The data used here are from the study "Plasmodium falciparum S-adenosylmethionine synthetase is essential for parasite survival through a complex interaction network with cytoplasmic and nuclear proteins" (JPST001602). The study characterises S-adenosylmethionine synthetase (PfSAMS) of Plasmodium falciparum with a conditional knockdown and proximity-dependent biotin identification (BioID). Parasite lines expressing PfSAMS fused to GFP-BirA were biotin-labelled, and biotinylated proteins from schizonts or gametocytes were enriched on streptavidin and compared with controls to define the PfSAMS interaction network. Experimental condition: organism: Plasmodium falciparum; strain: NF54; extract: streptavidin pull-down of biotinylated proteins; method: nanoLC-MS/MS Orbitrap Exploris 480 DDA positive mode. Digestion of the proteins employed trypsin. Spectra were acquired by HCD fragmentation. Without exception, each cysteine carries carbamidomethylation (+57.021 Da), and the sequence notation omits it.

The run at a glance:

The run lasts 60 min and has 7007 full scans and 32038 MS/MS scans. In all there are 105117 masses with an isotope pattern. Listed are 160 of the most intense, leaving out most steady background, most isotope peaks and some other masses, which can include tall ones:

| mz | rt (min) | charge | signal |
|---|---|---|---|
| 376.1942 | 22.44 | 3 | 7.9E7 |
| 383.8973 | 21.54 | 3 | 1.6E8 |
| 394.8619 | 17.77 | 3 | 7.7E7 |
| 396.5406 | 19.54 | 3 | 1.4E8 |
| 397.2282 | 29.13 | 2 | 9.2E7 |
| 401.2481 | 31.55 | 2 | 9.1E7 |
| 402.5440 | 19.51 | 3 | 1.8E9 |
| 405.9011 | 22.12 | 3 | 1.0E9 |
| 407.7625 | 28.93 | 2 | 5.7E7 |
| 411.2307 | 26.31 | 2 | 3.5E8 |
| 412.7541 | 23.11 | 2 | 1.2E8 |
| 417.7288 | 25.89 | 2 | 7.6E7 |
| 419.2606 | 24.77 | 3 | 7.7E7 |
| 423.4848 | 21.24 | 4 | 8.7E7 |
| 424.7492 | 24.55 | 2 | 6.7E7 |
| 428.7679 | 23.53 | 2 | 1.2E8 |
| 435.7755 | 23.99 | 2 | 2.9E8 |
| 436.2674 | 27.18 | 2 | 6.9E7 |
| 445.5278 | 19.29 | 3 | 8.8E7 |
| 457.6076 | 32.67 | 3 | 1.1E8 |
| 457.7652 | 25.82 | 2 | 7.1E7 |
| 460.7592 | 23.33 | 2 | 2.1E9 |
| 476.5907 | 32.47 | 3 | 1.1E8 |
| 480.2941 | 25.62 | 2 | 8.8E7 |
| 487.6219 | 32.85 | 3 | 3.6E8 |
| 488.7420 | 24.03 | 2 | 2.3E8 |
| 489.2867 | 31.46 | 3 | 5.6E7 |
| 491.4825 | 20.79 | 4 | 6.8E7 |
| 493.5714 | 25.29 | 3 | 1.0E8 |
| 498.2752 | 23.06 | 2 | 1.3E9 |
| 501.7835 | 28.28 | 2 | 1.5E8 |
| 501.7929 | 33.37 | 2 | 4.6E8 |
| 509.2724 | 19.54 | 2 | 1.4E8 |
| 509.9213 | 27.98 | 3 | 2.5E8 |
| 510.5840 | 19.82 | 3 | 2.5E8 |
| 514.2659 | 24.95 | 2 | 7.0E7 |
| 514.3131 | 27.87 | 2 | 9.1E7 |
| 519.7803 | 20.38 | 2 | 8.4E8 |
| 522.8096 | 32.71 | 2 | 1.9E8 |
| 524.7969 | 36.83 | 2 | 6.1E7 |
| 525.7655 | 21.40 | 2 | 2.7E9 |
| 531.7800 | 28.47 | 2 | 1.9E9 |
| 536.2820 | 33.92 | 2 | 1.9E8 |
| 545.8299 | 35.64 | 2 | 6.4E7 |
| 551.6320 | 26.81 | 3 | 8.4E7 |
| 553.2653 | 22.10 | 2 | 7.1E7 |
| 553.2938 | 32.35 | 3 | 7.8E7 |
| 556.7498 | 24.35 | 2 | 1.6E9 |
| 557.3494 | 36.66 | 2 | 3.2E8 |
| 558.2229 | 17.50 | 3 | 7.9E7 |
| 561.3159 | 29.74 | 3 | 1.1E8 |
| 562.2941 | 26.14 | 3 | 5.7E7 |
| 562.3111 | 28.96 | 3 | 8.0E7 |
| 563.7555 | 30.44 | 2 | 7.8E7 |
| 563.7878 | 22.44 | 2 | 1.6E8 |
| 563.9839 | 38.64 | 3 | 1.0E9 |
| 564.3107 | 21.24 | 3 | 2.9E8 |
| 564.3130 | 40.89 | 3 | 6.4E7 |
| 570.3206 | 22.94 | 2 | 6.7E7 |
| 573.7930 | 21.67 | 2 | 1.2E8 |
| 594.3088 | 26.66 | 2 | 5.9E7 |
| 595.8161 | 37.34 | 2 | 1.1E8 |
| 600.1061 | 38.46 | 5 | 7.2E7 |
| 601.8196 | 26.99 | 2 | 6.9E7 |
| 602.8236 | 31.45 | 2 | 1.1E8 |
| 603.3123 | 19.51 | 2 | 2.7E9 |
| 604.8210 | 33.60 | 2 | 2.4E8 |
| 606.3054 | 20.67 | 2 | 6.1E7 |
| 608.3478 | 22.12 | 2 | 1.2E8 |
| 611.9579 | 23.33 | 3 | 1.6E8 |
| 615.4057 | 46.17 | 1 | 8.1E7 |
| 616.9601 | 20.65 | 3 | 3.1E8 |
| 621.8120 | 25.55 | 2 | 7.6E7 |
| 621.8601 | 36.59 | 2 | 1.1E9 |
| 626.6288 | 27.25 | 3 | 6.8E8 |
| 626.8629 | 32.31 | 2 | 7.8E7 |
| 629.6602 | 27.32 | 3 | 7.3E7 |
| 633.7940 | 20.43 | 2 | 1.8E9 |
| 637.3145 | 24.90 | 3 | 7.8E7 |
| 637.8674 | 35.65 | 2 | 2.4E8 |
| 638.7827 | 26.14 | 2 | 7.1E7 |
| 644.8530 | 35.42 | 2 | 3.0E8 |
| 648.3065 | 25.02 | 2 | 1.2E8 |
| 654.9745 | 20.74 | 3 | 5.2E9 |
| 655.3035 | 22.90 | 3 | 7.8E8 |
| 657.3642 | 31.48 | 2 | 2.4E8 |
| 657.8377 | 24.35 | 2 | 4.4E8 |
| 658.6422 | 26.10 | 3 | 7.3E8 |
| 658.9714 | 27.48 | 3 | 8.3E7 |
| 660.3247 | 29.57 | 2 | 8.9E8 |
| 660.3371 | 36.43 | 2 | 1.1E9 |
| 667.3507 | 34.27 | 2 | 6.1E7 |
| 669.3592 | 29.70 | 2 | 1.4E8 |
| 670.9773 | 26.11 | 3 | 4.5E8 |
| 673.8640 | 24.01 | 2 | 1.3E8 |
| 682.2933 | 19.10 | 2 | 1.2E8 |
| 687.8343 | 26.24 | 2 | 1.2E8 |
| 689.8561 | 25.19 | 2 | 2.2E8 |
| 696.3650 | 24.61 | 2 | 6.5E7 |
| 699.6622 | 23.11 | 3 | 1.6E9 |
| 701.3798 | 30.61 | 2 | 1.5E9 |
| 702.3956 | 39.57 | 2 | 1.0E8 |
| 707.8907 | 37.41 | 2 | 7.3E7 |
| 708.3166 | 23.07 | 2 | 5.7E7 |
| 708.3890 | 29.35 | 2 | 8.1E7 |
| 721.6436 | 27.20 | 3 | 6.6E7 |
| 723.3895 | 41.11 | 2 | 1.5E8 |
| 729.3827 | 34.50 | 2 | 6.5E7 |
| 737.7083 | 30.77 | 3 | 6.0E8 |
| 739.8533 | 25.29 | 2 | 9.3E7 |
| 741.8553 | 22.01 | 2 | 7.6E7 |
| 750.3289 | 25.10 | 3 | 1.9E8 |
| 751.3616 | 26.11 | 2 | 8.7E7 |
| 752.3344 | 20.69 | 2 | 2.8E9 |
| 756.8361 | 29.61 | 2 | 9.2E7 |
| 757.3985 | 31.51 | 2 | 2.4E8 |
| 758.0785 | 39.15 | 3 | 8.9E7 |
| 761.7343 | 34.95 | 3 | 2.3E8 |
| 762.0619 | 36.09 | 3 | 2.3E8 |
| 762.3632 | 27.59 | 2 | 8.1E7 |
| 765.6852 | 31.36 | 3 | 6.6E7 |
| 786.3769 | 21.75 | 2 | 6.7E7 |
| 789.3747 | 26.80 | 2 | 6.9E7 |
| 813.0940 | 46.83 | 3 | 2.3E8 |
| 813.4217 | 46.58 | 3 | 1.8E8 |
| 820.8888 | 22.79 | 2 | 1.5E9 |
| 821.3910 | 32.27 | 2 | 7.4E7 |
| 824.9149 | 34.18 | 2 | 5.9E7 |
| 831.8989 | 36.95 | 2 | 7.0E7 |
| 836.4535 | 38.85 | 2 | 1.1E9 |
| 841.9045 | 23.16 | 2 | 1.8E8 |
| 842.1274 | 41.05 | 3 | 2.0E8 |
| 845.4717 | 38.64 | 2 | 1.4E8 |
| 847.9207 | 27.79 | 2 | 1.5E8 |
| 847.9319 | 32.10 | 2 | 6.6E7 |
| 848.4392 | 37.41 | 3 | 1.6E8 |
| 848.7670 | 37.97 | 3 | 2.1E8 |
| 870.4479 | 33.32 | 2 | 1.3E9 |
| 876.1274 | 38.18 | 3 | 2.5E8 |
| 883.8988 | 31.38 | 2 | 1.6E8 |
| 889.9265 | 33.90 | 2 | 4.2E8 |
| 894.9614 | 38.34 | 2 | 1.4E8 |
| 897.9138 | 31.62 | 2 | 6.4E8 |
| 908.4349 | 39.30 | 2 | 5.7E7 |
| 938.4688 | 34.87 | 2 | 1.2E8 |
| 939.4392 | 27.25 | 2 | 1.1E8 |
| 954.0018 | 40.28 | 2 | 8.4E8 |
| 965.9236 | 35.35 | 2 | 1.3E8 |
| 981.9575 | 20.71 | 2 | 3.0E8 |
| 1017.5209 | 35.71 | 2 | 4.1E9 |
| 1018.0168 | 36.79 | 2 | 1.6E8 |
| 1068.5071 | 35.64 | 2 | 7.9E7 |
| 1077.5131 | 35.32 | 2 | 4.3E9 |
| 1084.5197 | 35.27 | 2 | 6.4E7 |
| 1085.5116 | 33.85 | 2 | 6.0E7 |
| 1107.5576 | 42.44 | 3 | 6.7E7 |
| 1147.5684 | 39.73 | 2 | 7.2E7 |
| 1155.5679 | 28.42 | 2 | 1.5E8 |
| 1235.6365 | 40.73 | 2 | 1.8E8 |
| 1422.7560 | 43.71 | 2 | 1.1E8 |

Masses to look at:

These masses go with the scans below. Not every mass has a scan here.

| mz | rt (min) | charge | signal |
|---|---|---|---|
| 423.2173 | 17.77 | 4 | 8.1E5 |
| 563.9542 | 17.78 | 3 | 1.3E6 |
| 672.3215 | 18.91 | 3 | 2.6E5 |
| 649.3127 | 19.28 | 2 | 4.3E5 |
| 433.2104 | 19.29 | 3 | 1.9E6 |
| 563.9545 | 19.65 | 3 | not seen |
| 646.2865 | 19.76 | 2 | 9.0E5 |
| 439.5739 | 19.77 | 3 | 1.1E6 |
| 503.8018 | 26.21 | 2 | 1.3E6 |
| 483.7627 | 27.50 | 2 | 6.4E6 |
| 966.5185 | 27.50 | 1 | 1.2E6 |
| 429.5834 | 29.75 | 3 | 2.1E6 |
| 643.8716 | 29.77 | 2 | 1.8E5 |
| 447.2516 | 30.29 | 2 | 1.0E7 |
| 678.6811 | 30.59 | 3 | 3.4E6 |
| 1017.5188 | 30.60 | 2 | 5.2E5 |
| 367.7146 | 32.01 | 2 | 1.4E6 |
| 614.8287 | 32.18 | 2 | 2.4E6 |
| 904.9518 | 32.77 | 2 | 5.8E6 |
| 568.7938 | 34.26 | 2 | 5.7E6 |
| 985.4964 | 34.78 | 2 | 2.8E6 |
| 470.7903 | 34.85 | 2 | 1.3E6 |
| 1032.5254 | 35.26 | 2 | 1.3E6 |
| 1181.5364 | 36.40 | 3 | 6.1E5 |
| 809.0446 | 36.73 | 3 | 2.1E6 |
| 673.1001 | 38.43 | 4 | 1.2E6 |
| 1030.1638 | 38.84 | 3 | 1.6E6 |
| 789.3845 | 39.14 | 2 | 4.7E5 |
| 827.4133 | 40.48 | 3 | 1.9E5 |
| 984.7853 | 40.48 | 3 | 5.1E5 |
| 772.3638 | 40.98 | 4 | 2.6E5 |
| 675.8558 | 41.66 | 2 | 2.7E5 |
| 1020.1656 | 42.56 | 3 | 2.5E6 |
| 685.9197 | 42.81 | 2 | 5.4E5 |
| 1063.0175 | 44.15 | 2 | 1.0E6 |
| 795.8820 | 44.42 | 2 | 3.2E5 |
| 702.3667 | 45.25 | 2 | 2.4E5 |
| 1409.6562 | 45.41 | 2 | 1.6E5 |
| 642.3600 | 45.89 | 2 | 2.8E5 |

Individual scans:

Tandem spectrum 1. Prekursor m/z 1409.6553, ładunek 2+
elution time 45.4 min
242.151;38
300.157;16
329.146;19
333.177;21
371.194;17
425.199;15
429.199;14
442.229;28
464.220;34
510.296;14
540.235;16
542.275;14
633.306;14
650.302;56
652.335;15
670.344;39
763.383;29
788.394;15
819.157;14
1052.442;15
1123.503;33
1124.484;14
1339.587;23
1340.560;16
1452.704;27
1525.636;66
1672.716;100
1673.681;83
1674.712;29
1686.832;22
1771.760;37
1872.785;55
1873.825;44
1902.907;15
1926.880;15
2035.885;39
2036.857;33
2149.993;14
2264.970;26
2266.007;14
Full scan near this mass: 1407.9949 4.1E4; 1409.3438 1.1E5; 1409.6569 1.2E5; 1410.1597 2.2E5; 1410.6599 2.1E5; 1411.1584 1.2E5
Putative peptide: LQEALDLYTVFGETDACELWMGEK (high, 99%)
Fragment annotation:
  242.151 b(2)
  300.157 internal ALD
  329.146 internal QEA
  333.177 y(3)
  371.194 b(3)
  425.199 b(4)-NH3
  429.199 internal EALD
  442.229 b(4)
  464.220 y(4)
  650.302 y(5)
  652.335 b(6)-H2O
  670.344 b(6)
  763.383 y(6)
  1052.442 y(8)
  1123.503 y(9)
  1339.587 y(11)
  1525.636 y(13)
  1672.716 y(14)
  1771.760 y(15)
  1872.785 y(16)
  1926.880 b(17)
  2035.885 y(17)

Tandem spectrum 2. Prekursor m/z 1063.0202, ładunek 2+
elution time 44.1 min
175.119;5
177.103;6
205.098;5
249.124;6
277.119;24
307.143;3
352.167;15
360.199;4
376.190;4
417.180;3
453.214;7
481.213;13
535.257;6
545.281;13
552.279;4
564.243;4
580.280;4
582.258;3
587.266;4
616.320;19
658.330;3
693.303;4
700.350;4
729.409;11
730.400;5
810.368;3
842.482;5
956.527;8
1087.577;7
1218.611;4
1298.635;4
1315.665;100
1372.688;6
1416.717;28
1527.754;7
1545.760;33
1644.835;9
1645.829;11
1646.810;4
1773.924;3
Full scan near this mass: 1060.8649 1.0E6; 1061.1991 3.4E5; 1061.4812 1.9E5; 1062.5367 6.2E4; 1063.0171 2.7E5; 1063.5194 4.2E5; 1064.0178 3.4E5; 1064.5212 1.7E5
Putative peptide: GFFEVETPMMNLIAGGANAR (high, 99%)
Fragment annotation:
  175.119 y(1)
  177.103 a(2)
  205.098 b(2)
  249.124 internal FE-CO
  277.119 internal FE
  352.167 b(3)
  360.199 y(3)
  376.190 internal FEV
  453.214 a(4)
  481.213 b(4)
  545.281 y(6)
  552.279 a(5)
  580.280 b(5)
  587.266 internal PMMNL
  616.320 y(7)
  658.330 y(13)²⁺
  700.350 y(14)-NH3²⁺
  729.409 y(8)
  810.368 b(7)
  842.482 y(9)
  956.527 y(10)
  1087.577 y(11)
  1218.611 y(12)
  1298.635 y(13)-NH3
  1315.665 y(13)
  1416.717 y(14)
  1527.754 y(15)-H2O
  1545.760 y(15)
  1644.835 y(16)
  1645.829 y(16) M+1

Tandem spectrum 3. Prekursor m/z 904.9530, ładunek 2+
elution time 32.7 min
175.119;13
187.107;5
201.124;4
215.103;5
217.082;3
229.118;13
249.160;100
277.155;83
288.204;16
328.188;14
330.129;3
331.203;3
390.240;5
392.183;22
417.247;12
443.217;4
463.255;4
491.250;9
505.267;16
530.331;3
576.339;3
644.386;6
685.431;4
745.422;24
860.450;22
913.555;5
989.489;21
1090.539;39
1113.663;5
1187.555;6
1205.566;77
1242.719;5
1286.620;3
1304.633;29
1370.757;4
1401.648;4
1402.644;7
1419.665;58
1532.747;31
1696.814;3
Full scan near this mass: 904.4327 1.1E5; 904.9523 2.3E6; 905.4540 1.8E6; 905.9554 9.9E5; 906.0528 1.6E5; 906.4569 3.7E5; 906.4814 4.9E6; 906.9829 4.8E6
Putative peptide: IYIDVDTEDTNIELR (high, 99%)
Fragment annotation:
  175.119 y(1)
  187.107 internal DV-CO
  201.124 internal ID-CO
  215.103 internal DV
  217.082 internal DT
  229.118 internal ID
  249.160 a(2)
  277.155 b(2)
  288.204 y(2)
  328.188 internal IDV
  330.129 internal DVD
  390.240 b(3)
  392.183 internal YID
  417.247 y(3)
  443.217 internal IDVD
  491.250 internal YIDV
  505.267 b(4)
  530.331 y(4)
  745.422 y(6)
  860.450 y(7)
  989.489 y(8)
  1090.539 y(9)
  1187.555 y(10)-H2O
  1205.566 y(10)
  1286.620 y(11)-H2O
  1304.633 y(11)
  1401.648 y(12)-H2O
  1402.644 y(12)-NH3
  1419.665 y(12)
  1532.747 y(13)

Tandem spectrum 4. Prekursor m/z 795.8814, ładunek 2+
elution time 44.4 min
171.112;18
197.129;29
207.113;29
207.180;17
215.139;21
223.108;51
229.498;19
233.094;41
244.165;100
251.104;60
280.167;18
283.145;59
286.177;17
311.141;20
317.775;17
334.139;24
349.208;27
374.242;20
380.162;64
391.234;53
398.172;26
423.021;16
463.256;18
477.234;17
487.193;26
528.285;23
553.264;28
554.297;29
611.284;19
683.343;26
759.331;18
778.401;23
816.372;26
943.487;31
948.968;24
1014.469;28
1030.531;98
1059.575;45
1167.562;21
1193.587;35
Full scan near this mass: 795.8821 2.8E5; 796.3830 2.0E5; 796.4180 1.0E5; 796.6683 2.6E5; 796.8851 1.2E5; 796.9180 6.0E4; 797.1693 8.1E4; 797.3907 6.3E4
Putative peptide: YSFYSFIEYFPK (high, 99%)
Fragment annotation:
  223.108 a(2)
  233.094 b(2)-H2O
  244.165 y(2)
  251.104 b(2)
  283.145 internal FY-CO
  311.141 internal FY
  380.162 b(3)-H2O
  391.234 y(3)
  398.172 b(3)
  477.234 internal SFIE
  553.264 internal FIEY
  554.297 y(4)
  683.343 y(5)
  778.401 y(6)-H2O
  943.487 y(7)
  1030.531 y(8)
  1193.587 y(9)

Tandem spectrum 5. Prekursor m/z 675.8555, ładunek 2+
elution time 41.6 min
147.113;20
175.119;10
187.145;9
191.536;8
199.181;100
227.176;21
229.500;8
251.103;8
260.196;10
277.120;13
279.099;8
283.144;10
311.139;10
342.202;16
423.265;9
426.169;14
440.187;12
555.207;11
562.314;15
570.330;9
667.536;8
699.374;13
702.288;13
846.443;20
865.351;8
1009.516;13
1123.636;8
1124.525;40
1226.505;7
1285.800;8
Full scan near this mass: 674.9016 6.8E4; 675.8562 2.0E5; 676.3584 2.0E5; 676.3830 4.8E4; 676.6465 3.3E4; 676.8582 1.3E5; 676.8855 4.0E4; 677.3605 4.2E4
Putative peptide: LLDYFEFYIK (high, 99%)
Fragment annotation:
  147.113 y(1)
  199.181 a(2)
  227.176 b(2)
  251.103 internal DY-CO
  260.196 y(2)
  277.120 internal FE
  279.099 internal DY
  283.144 internal YF-CO
  311.139 internal YF
  342.202 b(3)
  423.265 y(3)
  426.169 internal DYF
  555.207 internal DYFE
  570.330 y(4)
  699.374 y(5)
  846.443 y(6)
  1009.516 y(7)
  1124.525 y(8)

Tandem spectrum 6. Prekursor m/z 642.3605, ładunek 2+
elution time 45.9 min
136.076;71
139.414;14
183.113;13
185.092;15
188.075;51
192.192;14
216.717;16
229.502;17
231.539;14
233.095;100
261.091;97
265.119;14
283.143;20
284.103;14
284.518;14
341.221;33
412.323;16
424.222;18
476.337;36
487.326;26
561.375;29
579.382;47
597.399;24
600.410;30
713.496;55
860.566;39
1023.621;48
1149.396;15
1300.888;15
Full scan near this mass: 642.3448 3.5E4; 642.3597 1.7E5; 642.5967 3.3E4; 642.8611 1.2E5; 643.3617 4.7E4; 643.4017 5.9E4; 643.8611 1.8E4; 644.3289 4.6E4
Putative peptide: MEYFLLNLLK (high, 99%)
Fragment annotation:
  136.076 imm(Y)
  233.095 a(2)
  261.091 b(2)
  341.221 internal LLN
  424.222 internal YFL
  487.326 y(4)
  600.410 y(5)
  713.496 y(6)
  860.566 y(7)
  1023.621 y(8)

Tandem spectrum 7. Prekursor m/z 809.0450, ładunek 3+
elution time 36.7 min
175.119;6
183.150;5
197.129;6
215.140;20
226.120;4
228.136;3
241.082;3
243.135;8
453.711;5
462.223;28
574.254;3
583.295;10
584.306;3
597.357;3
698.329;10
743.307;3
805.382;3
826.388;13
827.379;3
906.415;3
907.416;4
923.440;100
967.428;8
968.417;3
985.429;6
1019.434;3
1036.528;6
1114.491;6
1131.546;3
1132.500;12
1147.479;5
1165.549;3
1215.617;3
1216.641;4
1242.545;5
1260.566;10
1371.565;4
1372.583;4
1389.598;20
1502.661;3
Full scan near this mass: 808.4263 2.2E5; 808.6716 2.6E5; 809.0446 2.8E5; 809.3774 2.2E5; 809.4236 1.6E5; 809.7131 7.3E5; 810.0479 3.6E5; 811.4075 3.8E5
Putative peptide: EIFIDHDDFQEIPQDNFFR (high, 99%)
Fragment annotation:
  175.119 y(1)
  215.140 a(2)
  226.120 internal PQ
  243.135 b(2)
  453.711 y(7)-NH3²⁺
  462.223 y(7)²⁺
  583.295 y(4)
  698.329 y(5)
  826.388 y(6)
  906.415 y(7)-NH3
  923.440 y(7)
  967.428 b(8)-H2O
  985.429 b(8)
  1036.528 y(8)
  1114.491 b(9)-H2O
  1132.500 b(9)
  1242.545 b(10)-H2O
  1260.566 b(10)
  1372.583 b(11)-NH3
  1389.598 b(11)

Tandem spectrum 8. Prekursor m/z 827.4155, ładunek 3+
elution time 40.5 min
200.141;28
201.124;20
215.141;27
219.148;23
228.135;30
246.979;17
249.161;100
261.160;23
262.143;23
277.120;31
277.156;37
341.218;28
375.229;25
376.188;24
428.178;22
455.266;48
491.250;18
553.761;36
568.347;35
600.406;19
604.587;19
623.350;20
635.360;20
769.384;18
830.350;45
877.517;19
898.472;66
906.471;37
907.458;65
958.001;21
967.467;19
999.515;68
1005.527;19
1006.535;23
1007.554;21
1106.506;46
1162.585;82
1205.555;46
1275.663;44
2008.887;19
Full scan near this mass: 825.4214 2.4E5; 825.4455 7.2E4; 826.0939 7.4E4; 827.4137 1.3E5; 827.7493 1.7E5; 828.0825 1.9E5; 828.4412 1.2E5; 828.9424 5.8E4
Putative peptide: IYCNKPTNDVIYTFQTFLDK (fairly high, 90%)
Fragment annotation:
  249.161 a(2)
  261.160 internal FL
  262.143 y(2)
  277.156 b(2)
  375.229 y(3)
  376.188 internal FLD
  428.178 internal PTND
  491.250 y(8)-H2O²⁺
  553.761 b(9)²⁺
  623.350 y(5)
  898.472 y(7)
  999.515 y(8)
  1106.506 b(9)
  1162.585 y(9)
  1205.555 b(10)
  1275.663 y(10)

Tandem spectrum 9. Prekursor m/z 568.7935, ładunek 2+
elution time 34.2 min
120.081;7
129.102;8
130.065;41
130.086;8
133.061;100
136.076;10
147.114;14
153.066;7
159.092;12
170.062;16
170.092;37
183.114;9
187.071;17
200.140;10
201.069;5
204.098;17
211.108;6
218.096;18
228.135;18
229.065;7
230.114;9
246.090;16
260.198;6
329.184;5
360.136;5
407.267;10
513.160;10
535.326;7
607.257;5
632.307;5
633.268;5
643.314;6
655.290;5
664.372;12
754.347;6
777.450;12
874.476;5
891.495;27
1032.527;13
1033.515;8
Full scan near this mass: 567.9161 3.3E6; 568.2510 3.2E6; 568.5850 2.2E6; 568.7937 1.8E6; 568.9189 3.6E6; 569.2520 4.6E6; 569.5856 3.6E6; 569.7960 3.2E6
Putative peptide: NMNIEQFLK (high, 99%)
Fragment annotation:
  120.081 imm(F)
  129.102 y(1)-H2O
  130.086 y(1)-NH3
  147.114 y(1)
  218.096 a(2)
  229.065 b(2)-NH3
  246.090 b(2)
  260.198 y(2)
  360.136 b(3)
  407.267 y(3)
  535.326 y(4)
  664.372 y(5)
  777.450 y(6)
  874.476 y(7)-NH3
  891.495 y(7)

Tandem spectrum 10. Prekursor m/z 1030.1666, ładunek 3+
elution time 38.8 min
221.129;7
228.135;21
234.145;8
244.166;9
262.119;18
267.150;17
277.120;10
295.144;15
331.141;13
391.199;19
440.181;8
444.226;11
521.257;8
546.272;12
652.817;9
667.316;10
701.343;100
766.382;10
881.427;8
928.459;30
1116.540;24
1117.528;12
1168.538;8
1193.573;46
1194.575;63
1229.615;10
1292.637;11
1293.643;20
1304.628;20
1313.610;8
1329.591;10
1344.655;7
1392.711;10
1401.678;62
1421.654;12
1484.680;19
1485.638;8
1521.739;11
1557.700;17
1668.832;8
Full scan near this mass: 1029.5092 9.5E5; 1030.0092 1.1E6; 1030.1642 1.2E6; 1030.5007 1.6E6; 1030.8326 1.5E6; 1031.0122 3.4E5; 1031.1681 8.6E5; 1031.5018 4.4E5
Putative peptide: unknown

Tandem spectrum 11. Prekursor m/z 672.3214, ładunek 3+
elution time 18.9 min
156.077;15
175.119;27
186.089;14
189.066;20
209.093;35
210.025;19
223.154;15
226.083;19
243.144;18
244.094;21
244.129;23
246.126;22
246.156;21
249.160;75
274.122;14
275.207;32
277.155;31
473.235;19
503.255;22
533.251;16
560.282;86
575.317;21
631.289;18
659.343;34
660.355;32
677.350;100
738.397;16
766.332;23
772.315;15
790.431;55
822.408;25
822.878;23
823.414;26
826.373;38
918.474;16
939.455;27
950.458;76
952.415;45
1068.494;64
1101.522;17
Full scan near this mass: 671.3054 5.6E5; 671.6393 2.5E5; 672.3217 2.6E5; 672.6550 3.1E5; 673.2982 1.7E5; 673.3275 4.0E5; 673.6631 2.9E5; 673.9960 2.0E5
Putative peptide: NKETYDSNLCISEADKK (fairly high, 90%)
Fragment annotation:
  243.144 b(2)
  275.207 y(2)
  473.235 b(4)
  533.251 b(9)²⁺
  659.343 y(6)-H2O
  677.350 y(6)
  790.431 y(7)
  950.458 y(8)
  952.415 b(8)

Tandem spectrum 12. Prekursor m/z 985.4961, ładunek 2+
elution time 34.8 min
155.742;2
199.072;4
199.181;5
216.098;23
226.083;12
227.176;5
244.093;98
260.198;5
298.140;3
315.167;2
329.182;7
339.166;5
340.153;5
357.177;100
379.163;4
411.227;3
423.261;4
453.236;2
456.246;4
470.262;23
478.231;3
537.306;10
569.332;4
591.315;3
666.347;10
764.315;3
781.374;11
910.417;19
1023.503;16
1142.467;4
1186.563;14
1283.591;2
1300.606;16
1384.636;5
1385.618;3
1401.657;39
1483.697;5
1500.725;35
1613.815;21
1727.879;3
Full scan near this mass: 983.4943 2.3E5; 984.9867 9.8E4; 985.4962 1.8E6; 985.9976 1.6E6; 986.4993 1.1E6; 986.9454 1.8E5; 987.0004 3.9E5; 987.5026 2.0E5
Putative peptide: NEIIVTNYIEDENYLK (high, 99%)
Fragment annotation:
  199.181 internal II-CO
  216.098 a(2)
  226.083 b(2)-H2O
  227.176 internal II
  244.093 b(2)
  260.198 y(2)
  315.167 internal VTN
  329.182 a(3)
  339.166 b(3)-H2O
  340.153 b(3)-NH3
  357.177 b(3)
  379.163 internal TNY
  423.261 y(3)
  453.236 b(4)-NH3
  470.262 b(4)
  478.231 internal VTNY
  537.306 y(4)
  569.332 b(5)
  666.347 y(5)
  781.374 y(6)
  910.417 y(7)
  1023.503 y(8)
  1186.563 y(9)
  1283.591 y(10)-NH3
  1300.606 y(10)
  1384.636 y(11)-NH3
  1401.657 y(11)
  1483.697 y(12)-NH3
  1500.725 y(12)
  1613.815 y(13)

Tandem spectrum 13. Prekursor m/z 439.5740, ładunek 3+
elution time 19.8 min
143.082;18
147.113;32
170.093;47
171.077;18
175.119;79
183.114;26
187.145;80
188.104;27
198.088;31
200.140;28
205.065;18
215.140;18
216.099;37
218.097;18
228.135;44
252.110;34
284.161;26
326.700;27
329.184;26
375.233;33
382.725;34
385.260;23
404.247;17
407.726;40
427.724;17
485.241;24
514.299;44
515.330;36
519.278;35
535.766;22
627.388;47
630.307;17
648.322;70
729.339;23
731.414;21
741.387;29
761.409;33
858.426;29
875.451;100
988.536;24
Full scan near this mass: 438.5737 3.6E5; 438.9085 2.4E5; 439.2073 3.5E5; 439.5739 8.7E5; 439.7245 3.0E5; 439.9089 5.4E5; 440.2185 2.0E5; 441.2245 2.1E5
Putative peptide: INTINIEDKEK (high, 99%)
Fragment annotation:
  147.113 y(1)
  200.140 a(2)
  228.135 b(2)
  329.184 b(3)
  404.247 y(3)
  519.278 y(4)
  630.307 y(5)-H2O
  648.322 y(5)
  761.409 y(6)
  858.426 y(7)-NH3
  875.451 y(7)
  988.536 y(8)

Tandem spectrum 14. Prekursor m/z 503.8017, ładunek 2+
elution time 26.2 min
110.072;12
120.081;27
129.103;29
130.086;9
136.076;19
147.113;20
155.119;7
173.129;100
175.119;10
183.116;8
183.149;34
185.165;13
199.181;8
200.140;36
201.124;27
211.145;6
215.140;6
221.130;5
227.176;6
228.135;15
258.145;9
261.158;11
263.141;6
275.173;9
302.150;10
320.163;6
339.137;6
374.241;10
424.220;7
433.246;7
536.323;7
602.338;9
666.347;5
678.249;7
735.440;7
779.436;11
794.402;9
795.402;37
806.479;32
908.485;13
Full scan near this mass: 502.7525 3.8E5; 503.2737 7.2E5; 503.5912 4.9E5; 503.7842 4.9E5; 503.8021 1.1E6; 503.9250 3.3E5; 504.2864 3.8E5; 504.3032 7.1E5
Putative peptide: TVATFIVQK (high, 99%)
Fragment annotation:
  120.081 imm(F)
  129.103 y(1)-H2O
  130.086 y(1)-NH3
  147.113 y(1)
  173.129 a(2)
  183.116 b(2)-H2O
  200.140 internal VQ-CO
  201.124 b(2)
  228.135 internal VQ
  258.145 y(2)-NH3
  261.158 internal FI
  275.173 y(2)
  302.150 internal ATF-H2O
  320.163 internal ATF
  374.241 y(3)
  433.246 internal ATFI
  735.440 y(6)
  806.479 y(7)

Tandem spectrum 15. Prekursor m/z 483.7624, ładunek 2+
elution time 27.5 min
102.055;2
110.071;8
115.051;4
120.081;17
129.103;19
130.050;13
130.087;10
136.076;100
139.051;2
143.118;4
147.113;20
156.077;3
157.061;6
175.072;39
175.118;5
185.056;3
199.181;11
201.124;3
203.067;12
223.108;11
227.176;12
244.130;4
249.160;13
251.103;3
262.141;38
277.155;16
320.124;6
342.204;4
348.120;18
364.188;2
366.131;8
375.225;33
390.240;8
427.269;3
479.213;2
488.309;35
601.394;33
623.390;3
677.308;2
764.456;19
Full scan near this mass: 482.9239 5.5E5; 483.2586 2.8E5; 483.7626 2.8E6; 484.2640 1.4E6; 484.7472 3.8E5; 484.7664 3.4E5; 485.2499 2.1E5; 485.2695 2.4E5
Putative peptide: DSYLIIDK (high, 99%)
Fragment annotation:
  129.103 y(1)-H2O
  130.087 y(1)-NH3
  136.076 imm(Y)
  147.113 y(1)
  175.072 a(2)
  185.056 b(2)-H2O
  199.181 internal LI-CO
  203.067 b(2)
  223.108 internal SY-CO
  227.176 internal LI
  244.130 y(2)-H2O
  249.160 internal YL-CO
  251.103 internal SY
  262.141 y(2)
  277.155 internal YL
  342.204 internal IID
  348.120 b(3)-H2O
  364.188 internal SYL
  366.131 b(3)
  375.225 y(3)
  390.240 internal YLI
  479.213 b(4)
  488.309 y(4)
  601.394 y(5)
  764.456 y(6)

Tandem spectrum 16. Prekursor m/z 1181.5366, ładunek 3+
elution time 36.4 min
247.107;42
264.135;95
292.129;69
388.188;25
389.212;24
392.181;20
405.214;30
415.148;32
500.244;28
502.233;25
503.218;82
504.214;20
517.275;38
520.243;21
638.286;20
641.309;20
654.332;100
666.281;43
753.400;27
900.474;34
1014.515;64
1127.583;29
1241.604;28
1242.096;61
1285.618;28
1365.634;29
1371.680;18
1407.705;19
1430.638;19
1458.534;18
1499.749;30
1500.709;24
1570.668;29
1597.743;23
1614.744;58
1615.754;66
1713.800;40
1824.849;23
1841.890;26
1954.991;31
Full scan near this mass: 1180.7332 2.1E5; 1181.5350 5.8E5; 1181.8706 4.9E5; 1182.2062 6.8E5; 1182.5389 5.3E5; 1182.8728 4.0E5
Putative peptide: QYIDYMCSPDSDILQVDENEINFVHQNQK (high, 99%)
Fragment annotation:
  264.135 a(2)
  292.129 b(2)
  388.188 b(3)-NH3
  389.212 y(3)
  392.181 internal YID
  405.214 b(3)
  415.148 internal PDSD
  500.244 y(4)-NH3
  502.233 b(4)-H2O
  503.218 b(4)-NH3
  517.275 y(4)
  520.243 b(4)
  654.332 y(5)
  666.281 b(5)-NH3
  753.400 y(6)
  900.474 y(7)
  1014.515 y(8)
  1127.583 y(9)
  1241.604 y(21)²⁺
  1242.096 y(21)²⁺ M+1
  1430.638 y(24)²⁺
  1458.534 b(12)-NH3
  1499.749 y(12)
  1597.743 y(13)-NH3
  1614.744 y(13)
  1615.754 y(13) M+1
  1713.800 y(14)
  1824.849 y(15)-NH3
  1841.890 y(15)
  1954.991 y(16)

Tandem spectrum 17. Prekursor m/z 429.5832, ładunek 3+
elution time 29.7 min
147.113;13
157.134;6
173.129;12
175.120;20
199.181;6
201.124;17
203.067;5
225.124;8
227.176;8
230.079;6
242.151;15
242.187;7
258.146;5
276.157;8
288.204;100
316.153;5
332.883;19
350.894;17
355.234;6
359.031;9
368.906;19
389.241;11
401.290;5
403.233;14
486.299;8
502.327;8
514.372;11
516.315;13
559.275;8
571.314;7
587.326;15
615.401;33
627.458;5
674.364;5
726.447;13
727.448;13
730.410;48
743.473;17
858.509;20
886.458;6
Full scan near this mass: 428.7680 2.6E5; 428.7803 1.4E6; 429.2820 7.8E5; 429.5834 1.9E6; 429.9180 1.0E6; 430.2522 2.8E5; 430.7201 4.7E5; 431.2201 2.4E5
Putative peptide: ISDIKDVIDIR (high, 99%)
Fragment annotation:
  173.129 a(2)
  175.120 y(1)
  201.124 b(2)
  203.067 internal SD
  242.187 internal IK
  288.204 y(2)
  316.153 b(3)
  403.233 y(3)
  486.299 y(8)²⁺
  516.315 y(4)
  587.326 y(10)²⁺
  730.410 y(6)
  858.509 y(7)

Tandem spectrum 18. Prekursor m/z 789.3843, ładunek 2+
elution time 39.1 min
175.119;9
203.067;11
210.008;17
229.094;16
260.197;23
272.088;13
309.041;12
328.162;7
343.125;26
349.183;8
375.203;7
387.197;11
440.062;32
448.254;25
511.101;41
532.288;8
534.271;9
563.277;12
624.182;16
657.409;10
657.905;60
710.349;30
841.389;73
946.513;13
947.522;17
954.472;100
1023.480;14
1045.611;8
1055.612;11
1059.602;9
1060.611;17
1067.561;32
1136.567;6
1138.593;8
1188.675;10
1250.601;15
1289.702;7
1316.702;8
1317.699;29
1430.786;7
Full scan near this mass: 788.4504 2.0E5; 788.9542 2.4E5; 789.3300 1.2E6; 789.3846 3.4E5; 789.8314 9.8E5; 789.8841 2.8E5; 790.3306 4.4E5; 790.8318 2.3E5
Putative peptide: NNVNIMQMVFPDR (fairly high, 90%)
Fragment annotation:
  175.119 y(1)
  229.094 b(2)
  328.162 b(3)
  387.197 y(3)
  534.271 y(4)
  1023.480 y(8)
  1136.567 y(9)
  1250.601 y(10)

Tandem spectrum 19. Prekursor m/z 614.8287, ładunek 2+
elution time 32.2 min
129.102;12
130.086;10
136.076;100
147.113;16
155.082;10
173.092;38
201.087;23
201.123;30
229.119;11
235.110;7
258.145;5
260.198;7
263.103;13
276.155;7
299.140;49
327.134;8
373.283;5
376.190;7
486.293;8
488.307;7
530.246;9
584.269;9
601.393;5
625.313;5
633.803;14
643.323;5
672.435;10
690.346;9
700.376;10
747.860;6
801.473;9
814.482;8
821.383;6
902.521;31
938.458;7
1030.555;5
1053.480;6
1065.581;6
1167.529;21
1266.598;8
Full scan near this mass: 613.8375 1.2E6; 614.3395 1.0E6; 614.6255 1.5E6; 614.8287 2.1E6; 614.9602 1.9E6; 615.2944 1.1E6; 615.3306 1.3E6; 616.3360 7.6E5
Putative peptide: YYTEAIDLIK (high, 99%)
Fragment annotation:
  129.102 y(1)-H2O
  130.086 y(1)-NH3
  136.076 imm(Y)
  147.113 y(1)
  201.123 internal ID-CO
  229.119 internal ID
  260.198 y(2)
  299.140 a(2)
  327.134 b(2)
  373.283 y(3)
  488.307 y(4)
  601.393 y(5)
  672.435 y(6)
  801.473 y(7)
  902.521 y(8)
  1065.581 y(9)
Probable co-eluting peptide: AEFDIVNDFTREEEK, 3+, precursor 614.63. Ions: b(2) 201.087, y(2) 276.155, y(5) 690.346, y(7) 938.458, y(8) 1053.480, y(9) 1167.529, y(10) 1266.598

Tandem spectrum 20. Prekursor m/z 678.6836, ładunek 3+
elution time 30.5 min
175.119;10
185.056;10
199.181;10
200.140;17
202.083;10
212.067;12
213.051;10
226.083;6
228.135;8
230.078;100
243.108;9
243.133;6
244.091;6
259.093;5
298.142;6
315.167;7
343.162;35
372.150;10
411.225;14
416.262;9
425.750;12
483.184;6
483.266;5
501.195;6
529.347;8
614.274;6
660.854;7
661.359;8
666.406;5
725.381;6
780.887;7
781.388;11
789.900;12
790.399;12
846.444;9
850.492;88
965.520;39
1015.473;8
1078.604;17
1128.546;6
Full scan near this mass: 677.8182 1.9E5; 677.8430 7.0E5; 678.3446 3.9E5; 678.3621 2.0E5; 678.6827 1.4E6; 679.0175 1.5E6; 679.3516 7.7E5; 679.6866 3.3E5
Putative peptide: DNLIEENQIDPSHIQLR (high, 99%)
Fragment annotation:
  175.119 y(1)
  200.140 internal NL-CO
  202.083 a(2)
  212.067 b(2)-H2O
  213.051 b(2)-NH3
  226.083 internal EN-H2O
  228.135 internal NL
  230.078 b(2)
  243.108 internal NQ
  243.133 internal IE
  244.091 internal EN
  259.093 internal EE
  315.167 a(3)
  343.162 b(3)
  372.150 internal ENQ
  416.262 y(3)
  425.750 y(7)²⁺
  483.266 y(8)²⁺
  501.195 internal EENQ
  529.347 y(4)
  660.854 y(11)²⁺
  661.359 y(11)²⁺ M+1
  666.406 y(5)
  725.381 y(12)²⁺
  780.887 y(13)-H2O²⁺
  781.388 y(13)-NH3²⁺
  789.900 y(13)²⁺
  790.399 y(13)²⁺ M+1
  846.444 y(14)²⁺
  850.492 y(7)
  965.520 y(8)
  1078.604 y(9)

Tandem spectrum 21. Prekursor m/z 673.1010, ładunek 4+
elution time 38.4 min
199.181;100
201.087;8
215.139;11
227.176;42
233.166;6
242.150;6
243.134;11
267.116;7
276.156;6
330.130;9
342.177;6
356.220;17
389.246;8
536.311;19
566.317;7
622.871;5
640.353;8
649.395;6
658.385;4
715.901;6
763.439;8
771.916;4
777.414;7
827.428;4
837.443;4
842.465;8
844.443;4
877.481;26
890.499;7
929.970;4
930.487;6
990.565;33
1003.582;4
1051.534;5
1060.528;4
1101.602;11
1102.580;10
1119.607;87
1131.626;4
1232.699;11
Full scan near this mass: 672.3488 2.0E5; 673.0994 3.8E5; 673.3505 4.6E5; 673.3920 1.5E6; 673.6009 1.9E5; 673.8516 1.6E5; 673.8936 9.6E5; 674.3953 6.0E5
Putative peptide: AEELQFIGQNEDALQILHSAIGHR (high, 99%)
Fragment annotation:
  201.087 b(2)
  330.130 b(3)
  566.317 y(10)²⁺
  622.871 y(11)²⁺
  640.353 y(6)
  658.385 y(12)²⁺
  715.901 y(13)²⁺
  771.916 y(14)-NH3²⁺
  777.414 y(7)
  837.443 y(15)²⁺
  890.499 y(8)
  1003.582 y(9)
  1051.534 y(19)-NH3²⁺
  1060.528 b(19)-NH3²⁺
Probable co-eluting peptide: IIELNNIFLEK, 2+, precursor 673.39. Ions: b(2) 227.176, y(2) 276.156, b(3) 356.220, y(4) 536.311, y(5) 649.395, y(6) 763.439, y(7) 877.481, y(8) 990.565, y(9) 1119.607, y(10) 1232.699

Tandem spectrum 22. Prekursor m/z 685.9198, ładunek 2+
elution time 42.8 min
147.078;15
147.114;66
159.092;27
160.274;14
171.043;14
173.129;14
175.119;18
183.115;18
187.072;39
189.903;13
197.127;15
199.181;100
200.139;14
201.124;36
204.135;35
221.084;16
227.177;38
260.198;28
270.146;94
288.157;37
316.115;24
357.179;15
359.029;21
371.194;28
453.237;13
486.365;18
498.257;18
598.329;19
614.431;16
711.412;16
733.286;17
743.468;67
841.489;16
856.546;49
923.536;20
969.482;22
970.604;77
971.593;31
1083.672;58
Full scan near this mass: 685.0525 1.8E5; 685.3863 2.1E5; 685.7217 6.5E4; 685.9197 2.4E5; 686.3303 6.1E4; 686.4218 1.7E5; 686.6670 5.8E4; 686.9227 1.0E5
Putative peptide: SSILNIEQIILK (high, 99%)
Fragment annotation:
  147.078 a(2)
  147.114 y(1)
  173.129 internal SI-CO
  183.115 internal SI-H2O
  199.181 internal IL-CO
  201.124 internal SI
  227.177 internal IL
  260.198 y(2)
  270.146 b(3)-H2O
  288.157 b(3)
  357.179 internal NIE
  371.194 internal IEQ
  486.365 y(4)
  498.257 b(5)-NH3
  614.431 y(5)
  743.468 y(6)
  856.546 y(7)
  970.604 y(8)
  1083.672 y(9)

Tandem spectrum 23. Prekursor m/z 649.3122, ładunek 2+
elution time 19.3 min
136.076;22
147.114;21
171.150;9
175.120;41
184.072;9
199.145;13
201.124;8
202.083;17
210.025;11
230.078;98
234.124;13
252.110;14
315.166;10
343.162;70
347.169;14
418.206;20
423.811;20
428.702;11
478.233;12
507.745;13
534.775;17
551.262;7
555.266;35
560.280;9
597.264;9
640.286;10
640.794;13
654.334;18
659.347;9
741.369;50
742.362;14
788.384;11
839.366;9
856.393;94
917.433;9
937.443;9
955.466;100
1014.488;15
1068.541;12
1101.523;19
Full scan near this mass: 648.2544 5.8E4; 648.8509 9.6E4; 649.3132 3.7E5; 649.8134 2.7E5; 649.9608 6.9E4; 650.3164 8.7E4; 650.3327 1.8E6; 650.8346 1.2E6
Putative peptide: NDIVDSVHAGDR (high, 99%)
Fragment annotation:
  175.120 y(1)
  202.083 a(2)
  230.078 b(2)
  315.166 a(3)
  343.162 b(3)
  347.169 y(3)
  418.206 y(4)
  428.702 y(8)²⁺
  478.233 y(9)²⁺
  534.775 y(10)²⁺
  555.266 y(5)
  640.794 prec-NH3²⁺
  654.334 y(6)
  741.369 y(7)
  839.366 y(8)-NH3
  856.393 y(8)
  937.443 y(9)-H2O
  955.466 y(9)
  1068.541 y(10)

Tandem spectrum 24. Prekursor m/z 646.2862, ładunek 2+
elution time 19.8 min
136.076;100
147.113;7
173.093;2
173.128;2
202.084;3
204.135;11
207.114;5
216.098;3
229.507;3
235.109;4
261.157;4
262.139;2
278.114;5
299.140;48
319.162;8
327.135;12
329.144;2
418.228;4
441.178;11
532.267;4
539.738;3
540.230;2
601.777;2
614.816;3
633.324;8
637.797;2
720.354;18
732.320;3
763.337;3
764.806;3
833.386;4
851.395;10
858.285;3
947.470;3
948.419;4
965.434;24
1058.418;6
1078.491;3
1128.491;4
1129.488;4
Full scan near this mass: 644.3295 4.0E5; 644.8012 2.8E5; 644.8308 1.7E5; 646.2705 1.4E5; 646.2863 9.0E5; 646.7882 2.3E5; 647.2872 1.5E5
Putative peptide: YYNMSTNVDGK (high, 99%)
Fragment annotation:
  136.076 imm(Y)
  147.113 y(1)
  204.135 y(2)
  216.098 internal TN
  278.114 internal YN
  299.140 a(2)
  319.162 y(3)
  327.135 b(2)
  329.144 internal NVD
  418.228 y(4)
  441.178 b(3)
  633.324 y(6)
  720.354 y(7)
  833.386 y(8)-H2O
  851.395 y(8)
  948.419 y(9)-NH3
  965.434 y(9)
  1128.491 y(10)
  1129.488 y(10) M+1

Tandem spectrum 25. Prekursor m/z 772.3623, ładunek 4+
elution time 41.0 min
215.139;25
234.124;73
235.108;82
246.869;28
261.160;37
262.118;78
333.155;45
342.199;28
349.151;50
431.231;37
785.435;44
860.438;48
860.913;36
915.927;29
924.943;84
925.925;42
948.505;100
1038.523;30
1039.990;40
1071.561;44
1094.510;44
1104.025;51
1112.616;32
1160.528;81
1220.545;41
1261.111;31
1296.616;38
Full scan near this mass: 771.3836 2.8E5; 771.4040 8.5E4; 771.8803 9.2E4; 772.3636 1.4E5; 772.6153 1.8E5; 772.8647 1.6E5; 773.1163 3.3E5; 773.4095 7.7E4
Putative peptide: SFNFASLDENIEEEIKNMDKDDQNLK (low, 60%); alternatively other (low, 40%)
Fragment annotation:
  235.108 b(2)
  333.155 internal NFA
  349.151 b(3)
  860.438 y(7)
  915.927 y(15)-H2O²⁺
  924.943 y(15)²⁺
  1094.510 y(18)-NH3²⁺
  1160.528 y(19)²⁺
  1220.545 y(10)

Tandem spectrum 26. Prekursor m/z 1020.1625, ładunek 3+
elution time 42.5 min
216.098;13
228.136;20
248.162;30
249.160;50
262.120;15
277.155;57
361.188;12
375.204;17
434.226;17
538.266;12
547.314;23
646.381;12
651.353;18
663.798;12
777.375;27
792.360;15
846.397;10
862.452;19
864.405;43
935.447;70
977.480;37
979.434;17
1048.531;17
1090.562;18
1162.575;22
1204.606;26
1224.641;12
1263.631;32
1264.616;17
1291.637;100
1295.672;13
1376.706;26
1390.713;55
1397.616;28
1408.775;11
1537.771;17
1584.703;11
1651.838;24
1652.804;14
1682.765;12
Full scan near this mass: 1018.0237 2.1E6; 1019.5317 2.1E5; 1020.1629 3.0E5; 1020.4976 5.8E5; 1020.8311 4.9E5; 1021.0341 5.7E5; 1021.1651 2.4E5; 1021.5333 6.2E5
Putative peptide: YDDKTDLQFEAAWVITNIASGSQEQTK (high, 99%)
Fragment annotation:
  216.098 internal TN
  228.136 internal NI
  248.162 y(2)
  663.798 b(11)²⁺
  777.375 y(7)
  792.360 b(13)²⁺
  846.397 y(8)-H2O
  864.405 y(8)
  935.447 y(9)
  979.434 b(8)
  1048.531 y(10)
  1162.575 y(11)
  1263.631 y(12)
  1376.706 y(13)
  1390.713 y(25)²⁺
  1397.616 b(12)
  1682.765 b(14)
Probable co-eluting peptide: YIINFVSNLDTDVLADTK, 2+, precursor 1021.03. Ions: b(2) 277.155, y(4) 434.226, y(5) 547.314, y(6) 646.381, b(5) 651.353, y(8) 862.452, y(9) 977.480, y(10) 1090.562, y(11) 1204.606, y(12) 1291.637, y(14) 1537.771

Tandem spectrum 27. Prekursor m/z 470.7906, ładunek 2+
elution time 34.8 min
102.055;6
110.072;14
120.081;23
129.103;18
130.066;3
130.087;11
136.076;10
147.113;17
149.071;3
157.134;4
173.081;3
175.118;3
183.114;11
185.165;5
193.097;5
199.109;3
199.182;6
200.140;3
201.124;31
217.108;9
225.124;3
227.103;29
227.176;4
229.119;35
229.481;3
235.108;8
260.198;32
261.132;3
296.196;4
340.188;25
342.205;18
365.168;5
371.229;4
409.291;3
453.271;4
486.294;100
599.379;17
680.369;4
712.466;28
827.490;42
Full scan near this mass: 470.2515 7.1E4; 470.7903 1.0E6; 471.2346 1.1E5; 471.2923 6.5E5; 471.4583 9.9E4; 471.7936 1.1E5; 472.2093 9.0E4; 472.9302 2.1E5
Putative peptide: IDLLPEIK (high, 99%)
Fragment annotation:
  102.055 imm(E)
  129.103 y(1)-H2O
  130.087 y(1)-NH3
  147.113 y(1)
  199.109 internal PE-CO
  199.182 internal LL-CO
  201.124 a(2)
  227.103 internal PE
  227.176 internal LL
  229.119 b(2)
  260.198 y(2)
  340.188 internal LPE
  342.205 b(3)
  371.229 y(3)-H2O
  453.271 internal LLPE
  486.294 y(4)
  599.379 y(5)
  712.466 y(6)
  827.490 y(7)

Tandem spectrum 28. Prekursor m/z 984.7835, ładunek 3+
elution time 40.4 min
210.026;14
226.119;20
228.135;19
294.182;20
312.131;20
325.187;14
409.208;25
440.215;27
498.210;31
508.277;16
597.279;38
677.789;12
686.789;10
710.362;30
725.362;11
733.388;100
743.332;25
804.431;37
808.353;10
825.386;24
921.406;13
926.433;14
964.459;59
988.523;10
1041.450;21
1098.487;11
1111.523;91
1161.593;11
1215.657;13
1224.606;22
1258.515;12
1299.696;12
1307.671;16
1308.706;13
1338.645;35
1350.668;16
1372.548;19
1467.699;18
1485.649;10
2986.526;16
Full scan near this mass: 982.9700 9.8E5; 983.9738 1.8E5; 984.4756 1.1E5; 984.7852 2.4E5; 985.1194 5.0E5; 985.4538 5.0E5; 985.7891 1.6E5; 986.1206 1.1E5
Putative peptide: SSHWVLDTDGCNLENIFCAPQVDFK (high, 99%)
Fragment annotation:
  226.119 internal PQ
  228.135 internal NL
  294.182 y(2)
  312.131 b(3)
  325.187 internal PQV
  409.208 y(3)
  440.215 internal PQVD
  498.210 b(4)
  508.277 y(4)
  597.279 b(5)
  677.789 b(12)-H2O²⁺
  686.789 b(12)²⁺
  710.362 b(6)
  733.388 y(6)
  743.332 b(13)²⁺
  804.431 y(7)
  825.386 b(7)
  921.406 b(16)²⁺
  926.433 b(8)
  964.459 y(8)
  1041.450 b(9)
  1098.487 b(10)
  1111.523 y(9)
  1224.606 y(10)
  1258.515 b(11)
  1338.645 y(11)
  1372.548 b(12)
  1467.699 y(12)
  1485.649 b(13)

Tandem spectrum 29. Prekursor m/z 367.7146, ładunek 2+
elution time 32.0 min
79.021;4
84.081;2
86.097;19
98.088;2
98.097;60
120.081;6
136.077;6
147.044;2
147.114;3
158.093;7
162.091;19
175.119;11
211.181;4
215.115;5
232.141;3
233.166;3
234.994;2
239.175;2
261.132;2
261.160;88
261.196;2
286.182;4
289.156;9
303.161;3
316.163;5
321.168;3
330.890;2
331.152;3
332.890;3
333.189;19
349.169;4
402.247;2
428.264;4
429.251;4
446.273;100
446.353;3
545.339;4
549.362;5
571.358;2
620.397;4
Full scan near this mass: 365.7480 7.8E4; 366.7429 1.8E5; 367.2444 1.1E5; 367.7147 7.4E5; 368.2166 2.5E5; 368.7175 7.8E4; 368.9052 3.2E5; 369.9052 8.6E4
Putative peptide: not identified

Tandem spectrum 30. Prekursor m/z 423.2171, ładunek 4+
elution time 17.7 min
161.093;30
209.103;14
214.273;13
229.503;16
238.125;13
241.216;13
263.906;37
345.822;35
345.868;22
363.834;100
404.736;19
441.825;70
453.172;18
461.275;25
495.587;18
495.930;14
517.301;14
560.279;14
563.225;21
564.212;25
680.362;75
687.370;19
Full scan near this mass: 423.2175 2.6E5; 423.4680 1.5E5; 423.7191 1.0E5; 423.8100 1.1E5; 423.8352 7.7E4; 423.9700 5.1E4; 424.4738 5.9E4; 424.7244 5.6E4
Putative peptide: STQHAEDIKYEQLK (fairly high, 90%)
Fragment annotation:
  161.093 a(2)
  404.736 y(6)²⁺
  453.172 internal HAED
  461.275 y(7)²⁺
  517.301 y(4)
  680.362 y(5)
  687.370 y(11)²⁺

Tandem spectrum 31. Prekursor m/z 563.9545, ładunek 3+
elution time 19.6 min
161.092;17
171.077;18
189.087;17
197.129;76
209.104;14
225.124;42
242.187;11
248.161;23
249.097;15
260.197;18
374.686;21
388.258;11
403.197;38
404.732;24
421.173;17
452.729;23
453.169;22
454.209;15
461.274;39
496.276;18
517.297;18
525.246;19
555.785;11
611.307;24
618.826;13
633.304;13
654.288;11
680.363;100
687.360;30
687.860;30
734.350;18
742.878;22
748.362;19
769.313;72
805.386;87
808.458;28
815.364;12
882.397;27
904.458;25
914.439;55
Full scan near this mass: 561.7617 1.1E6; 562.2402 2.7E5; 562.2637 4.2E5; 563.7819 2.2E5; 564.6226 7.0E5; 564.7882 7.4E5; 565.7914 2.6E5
Same neutral mass as scan 30, at another charge, but 2 min later. Shared peaks include that scan's y(4), y(5), y(6)²⁺, y(7)²⁺ and y(11)²⁺.
Putative peptide: STQHAEDIKYEQLK (high, 99%)
Fragment annotation:
  161.092 a(2)
  171.077 b(2)-H2O
  189.087 b(2)
  209.104 internal HA
  242.187 y(2)-H2O
  260.197 y(2)
  388.258 y(3)
  404.732 y(6)²⁺
  421.173 internal YEQ
  454.209 b(4)
  461.274 y(7)²⁺
  517.297 y(4)
  525.246 b(5)
  618.826 y(10)²⁺
  654.288 b(6)
  680.363 y(5)
  687.360 y(11)²⁺
  687.860 y(11)²⁺ M+1
  742.878 y(12)-NH3²⁺
  769.313 b(7)
  808.458 y(6)
  882.397 b(8)

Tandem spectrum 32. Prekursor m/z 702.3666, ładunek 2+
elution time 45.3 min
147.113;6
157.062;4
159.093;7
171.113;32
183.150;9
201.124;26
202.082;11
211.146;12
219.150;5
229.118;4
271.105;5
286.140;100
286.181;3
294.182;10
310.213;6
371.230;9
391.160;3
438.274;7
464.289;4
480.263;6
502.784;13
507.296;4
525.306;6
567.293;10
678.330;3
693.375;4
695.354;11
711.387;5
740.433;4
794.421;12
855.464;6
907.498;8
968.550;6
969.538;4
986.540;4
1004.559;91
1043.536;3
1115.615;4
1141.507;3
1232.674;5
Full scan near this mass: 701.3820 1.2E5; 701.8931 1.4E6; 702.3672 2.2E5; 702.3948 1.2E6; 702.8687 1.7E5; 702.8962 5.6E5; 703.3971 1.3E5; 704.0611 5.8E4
Putative peptide: SNSFLDYLGIFK (fairly high, 90%)
Fragment annotation:
  147.113 y(1)
  202.082 b(2)
  271.105 b(3)-H2O
  294.182 y(2)
  464.289 y(4)
  740.433 y(6)
  855.464 y(7)
  968.550 y(8)
  1115.615 y(9)
Probable co-eluting peptide: GIDIPLVQSWFK, 2+, precursor 701.89. Ions: b(2) 171.113, b(3) 286.140, y(3) 480.263, y(4) 567.293, y(5) 695.354, y(6) 794.421, y(8) 1004.559, y(10) 1232.674

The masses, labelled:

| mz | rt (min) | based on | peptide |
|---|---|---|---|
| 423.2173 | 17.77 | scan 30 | STQHAEDIKYEQLK |
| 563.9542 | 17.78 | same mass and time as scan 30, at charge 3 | STQHAEDIKYEQLK |
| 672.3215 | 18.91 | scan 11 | NKETYDSNLCISEADKK |
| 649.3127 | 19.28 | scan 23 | NDIVDSVHAGDR |
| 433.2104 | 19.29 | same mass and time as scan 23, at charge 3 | NDIVDSVHAGDR |
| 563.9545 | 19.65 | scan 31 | STQHAEDIKYEQLK |
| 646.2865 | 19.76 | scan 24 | YYNMSTNVDGK |
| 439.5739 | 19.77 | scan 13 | INTINIEDKEK |
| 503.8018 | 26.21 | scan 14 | TVATFIVQK |
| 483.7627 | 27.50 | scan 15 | DSYLIIDK |
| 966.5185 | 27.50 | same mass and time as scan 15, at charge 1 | DSYLIIDK |
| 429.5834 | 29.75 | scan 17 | ISDIKDVIDIR |
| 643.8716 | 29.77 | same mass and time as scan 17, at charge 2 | ISDIKDVIDIR |
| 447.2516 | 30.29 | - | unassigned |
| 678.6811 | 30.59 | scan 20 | DNLIEENQIDPSHIQLR |
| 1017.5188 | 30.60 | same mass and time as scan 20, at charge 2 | DNLIEENQIDPSHIQLR |
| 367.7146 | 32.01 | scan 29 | unassigned |
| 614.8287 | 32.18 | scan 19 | YYTEAIDLIK |
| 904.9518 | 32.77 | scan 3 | IYIDVDTEDTNIELR |
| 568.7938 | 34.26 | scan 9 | NMNIEQFLK |
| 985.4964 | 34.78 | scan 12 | NEIIVTNYIEDENYLK |
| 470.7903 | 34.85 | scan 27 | IDLLPEIK |
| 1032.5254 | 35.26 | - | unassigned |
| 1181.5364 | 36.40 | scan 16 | QYIDYMCSPDSDILQVDENEINFVHQNQK |
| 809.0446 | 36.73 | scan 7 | EIFIDHDDFQEIPQDNFFR |
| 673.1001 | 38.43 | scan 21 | AEELQFIGQNEDALQILHSAIGHR |
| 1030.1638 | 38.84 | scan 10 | unassigned |
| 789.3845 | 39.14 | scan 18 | NNVNIMQMVFPDR |
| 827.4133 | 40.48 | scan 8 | IYCNKPTNDVIYTFQTFLDK |
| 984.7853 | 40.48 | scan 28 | SSHWVLDTDGCNLENIFCAPQVDFK |
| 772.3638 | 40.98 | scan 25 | SFNFASLDENIEEEIKNMDKDDQNLK (uncertain) |
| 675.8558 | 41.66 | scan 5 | LLDYFEFYIK |
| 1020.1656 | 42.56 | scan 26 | YDDKTDLQFEAAWVITNIASGSQEQTK |
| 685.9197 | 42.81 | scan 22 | SSILNIEQIILK |
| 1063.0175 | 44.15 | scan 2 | GFFEVETPMMNLIAGGANAR |
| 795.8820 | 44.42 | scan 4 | YSFYSFIEYFPK |
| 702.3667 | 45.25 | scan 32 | SNSFLDYLGIFK |
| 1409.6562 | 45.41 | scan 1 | LQEALDLYTVFGETDACELWMGEK |
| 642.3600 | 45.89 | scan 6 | MEYFLLNLLK |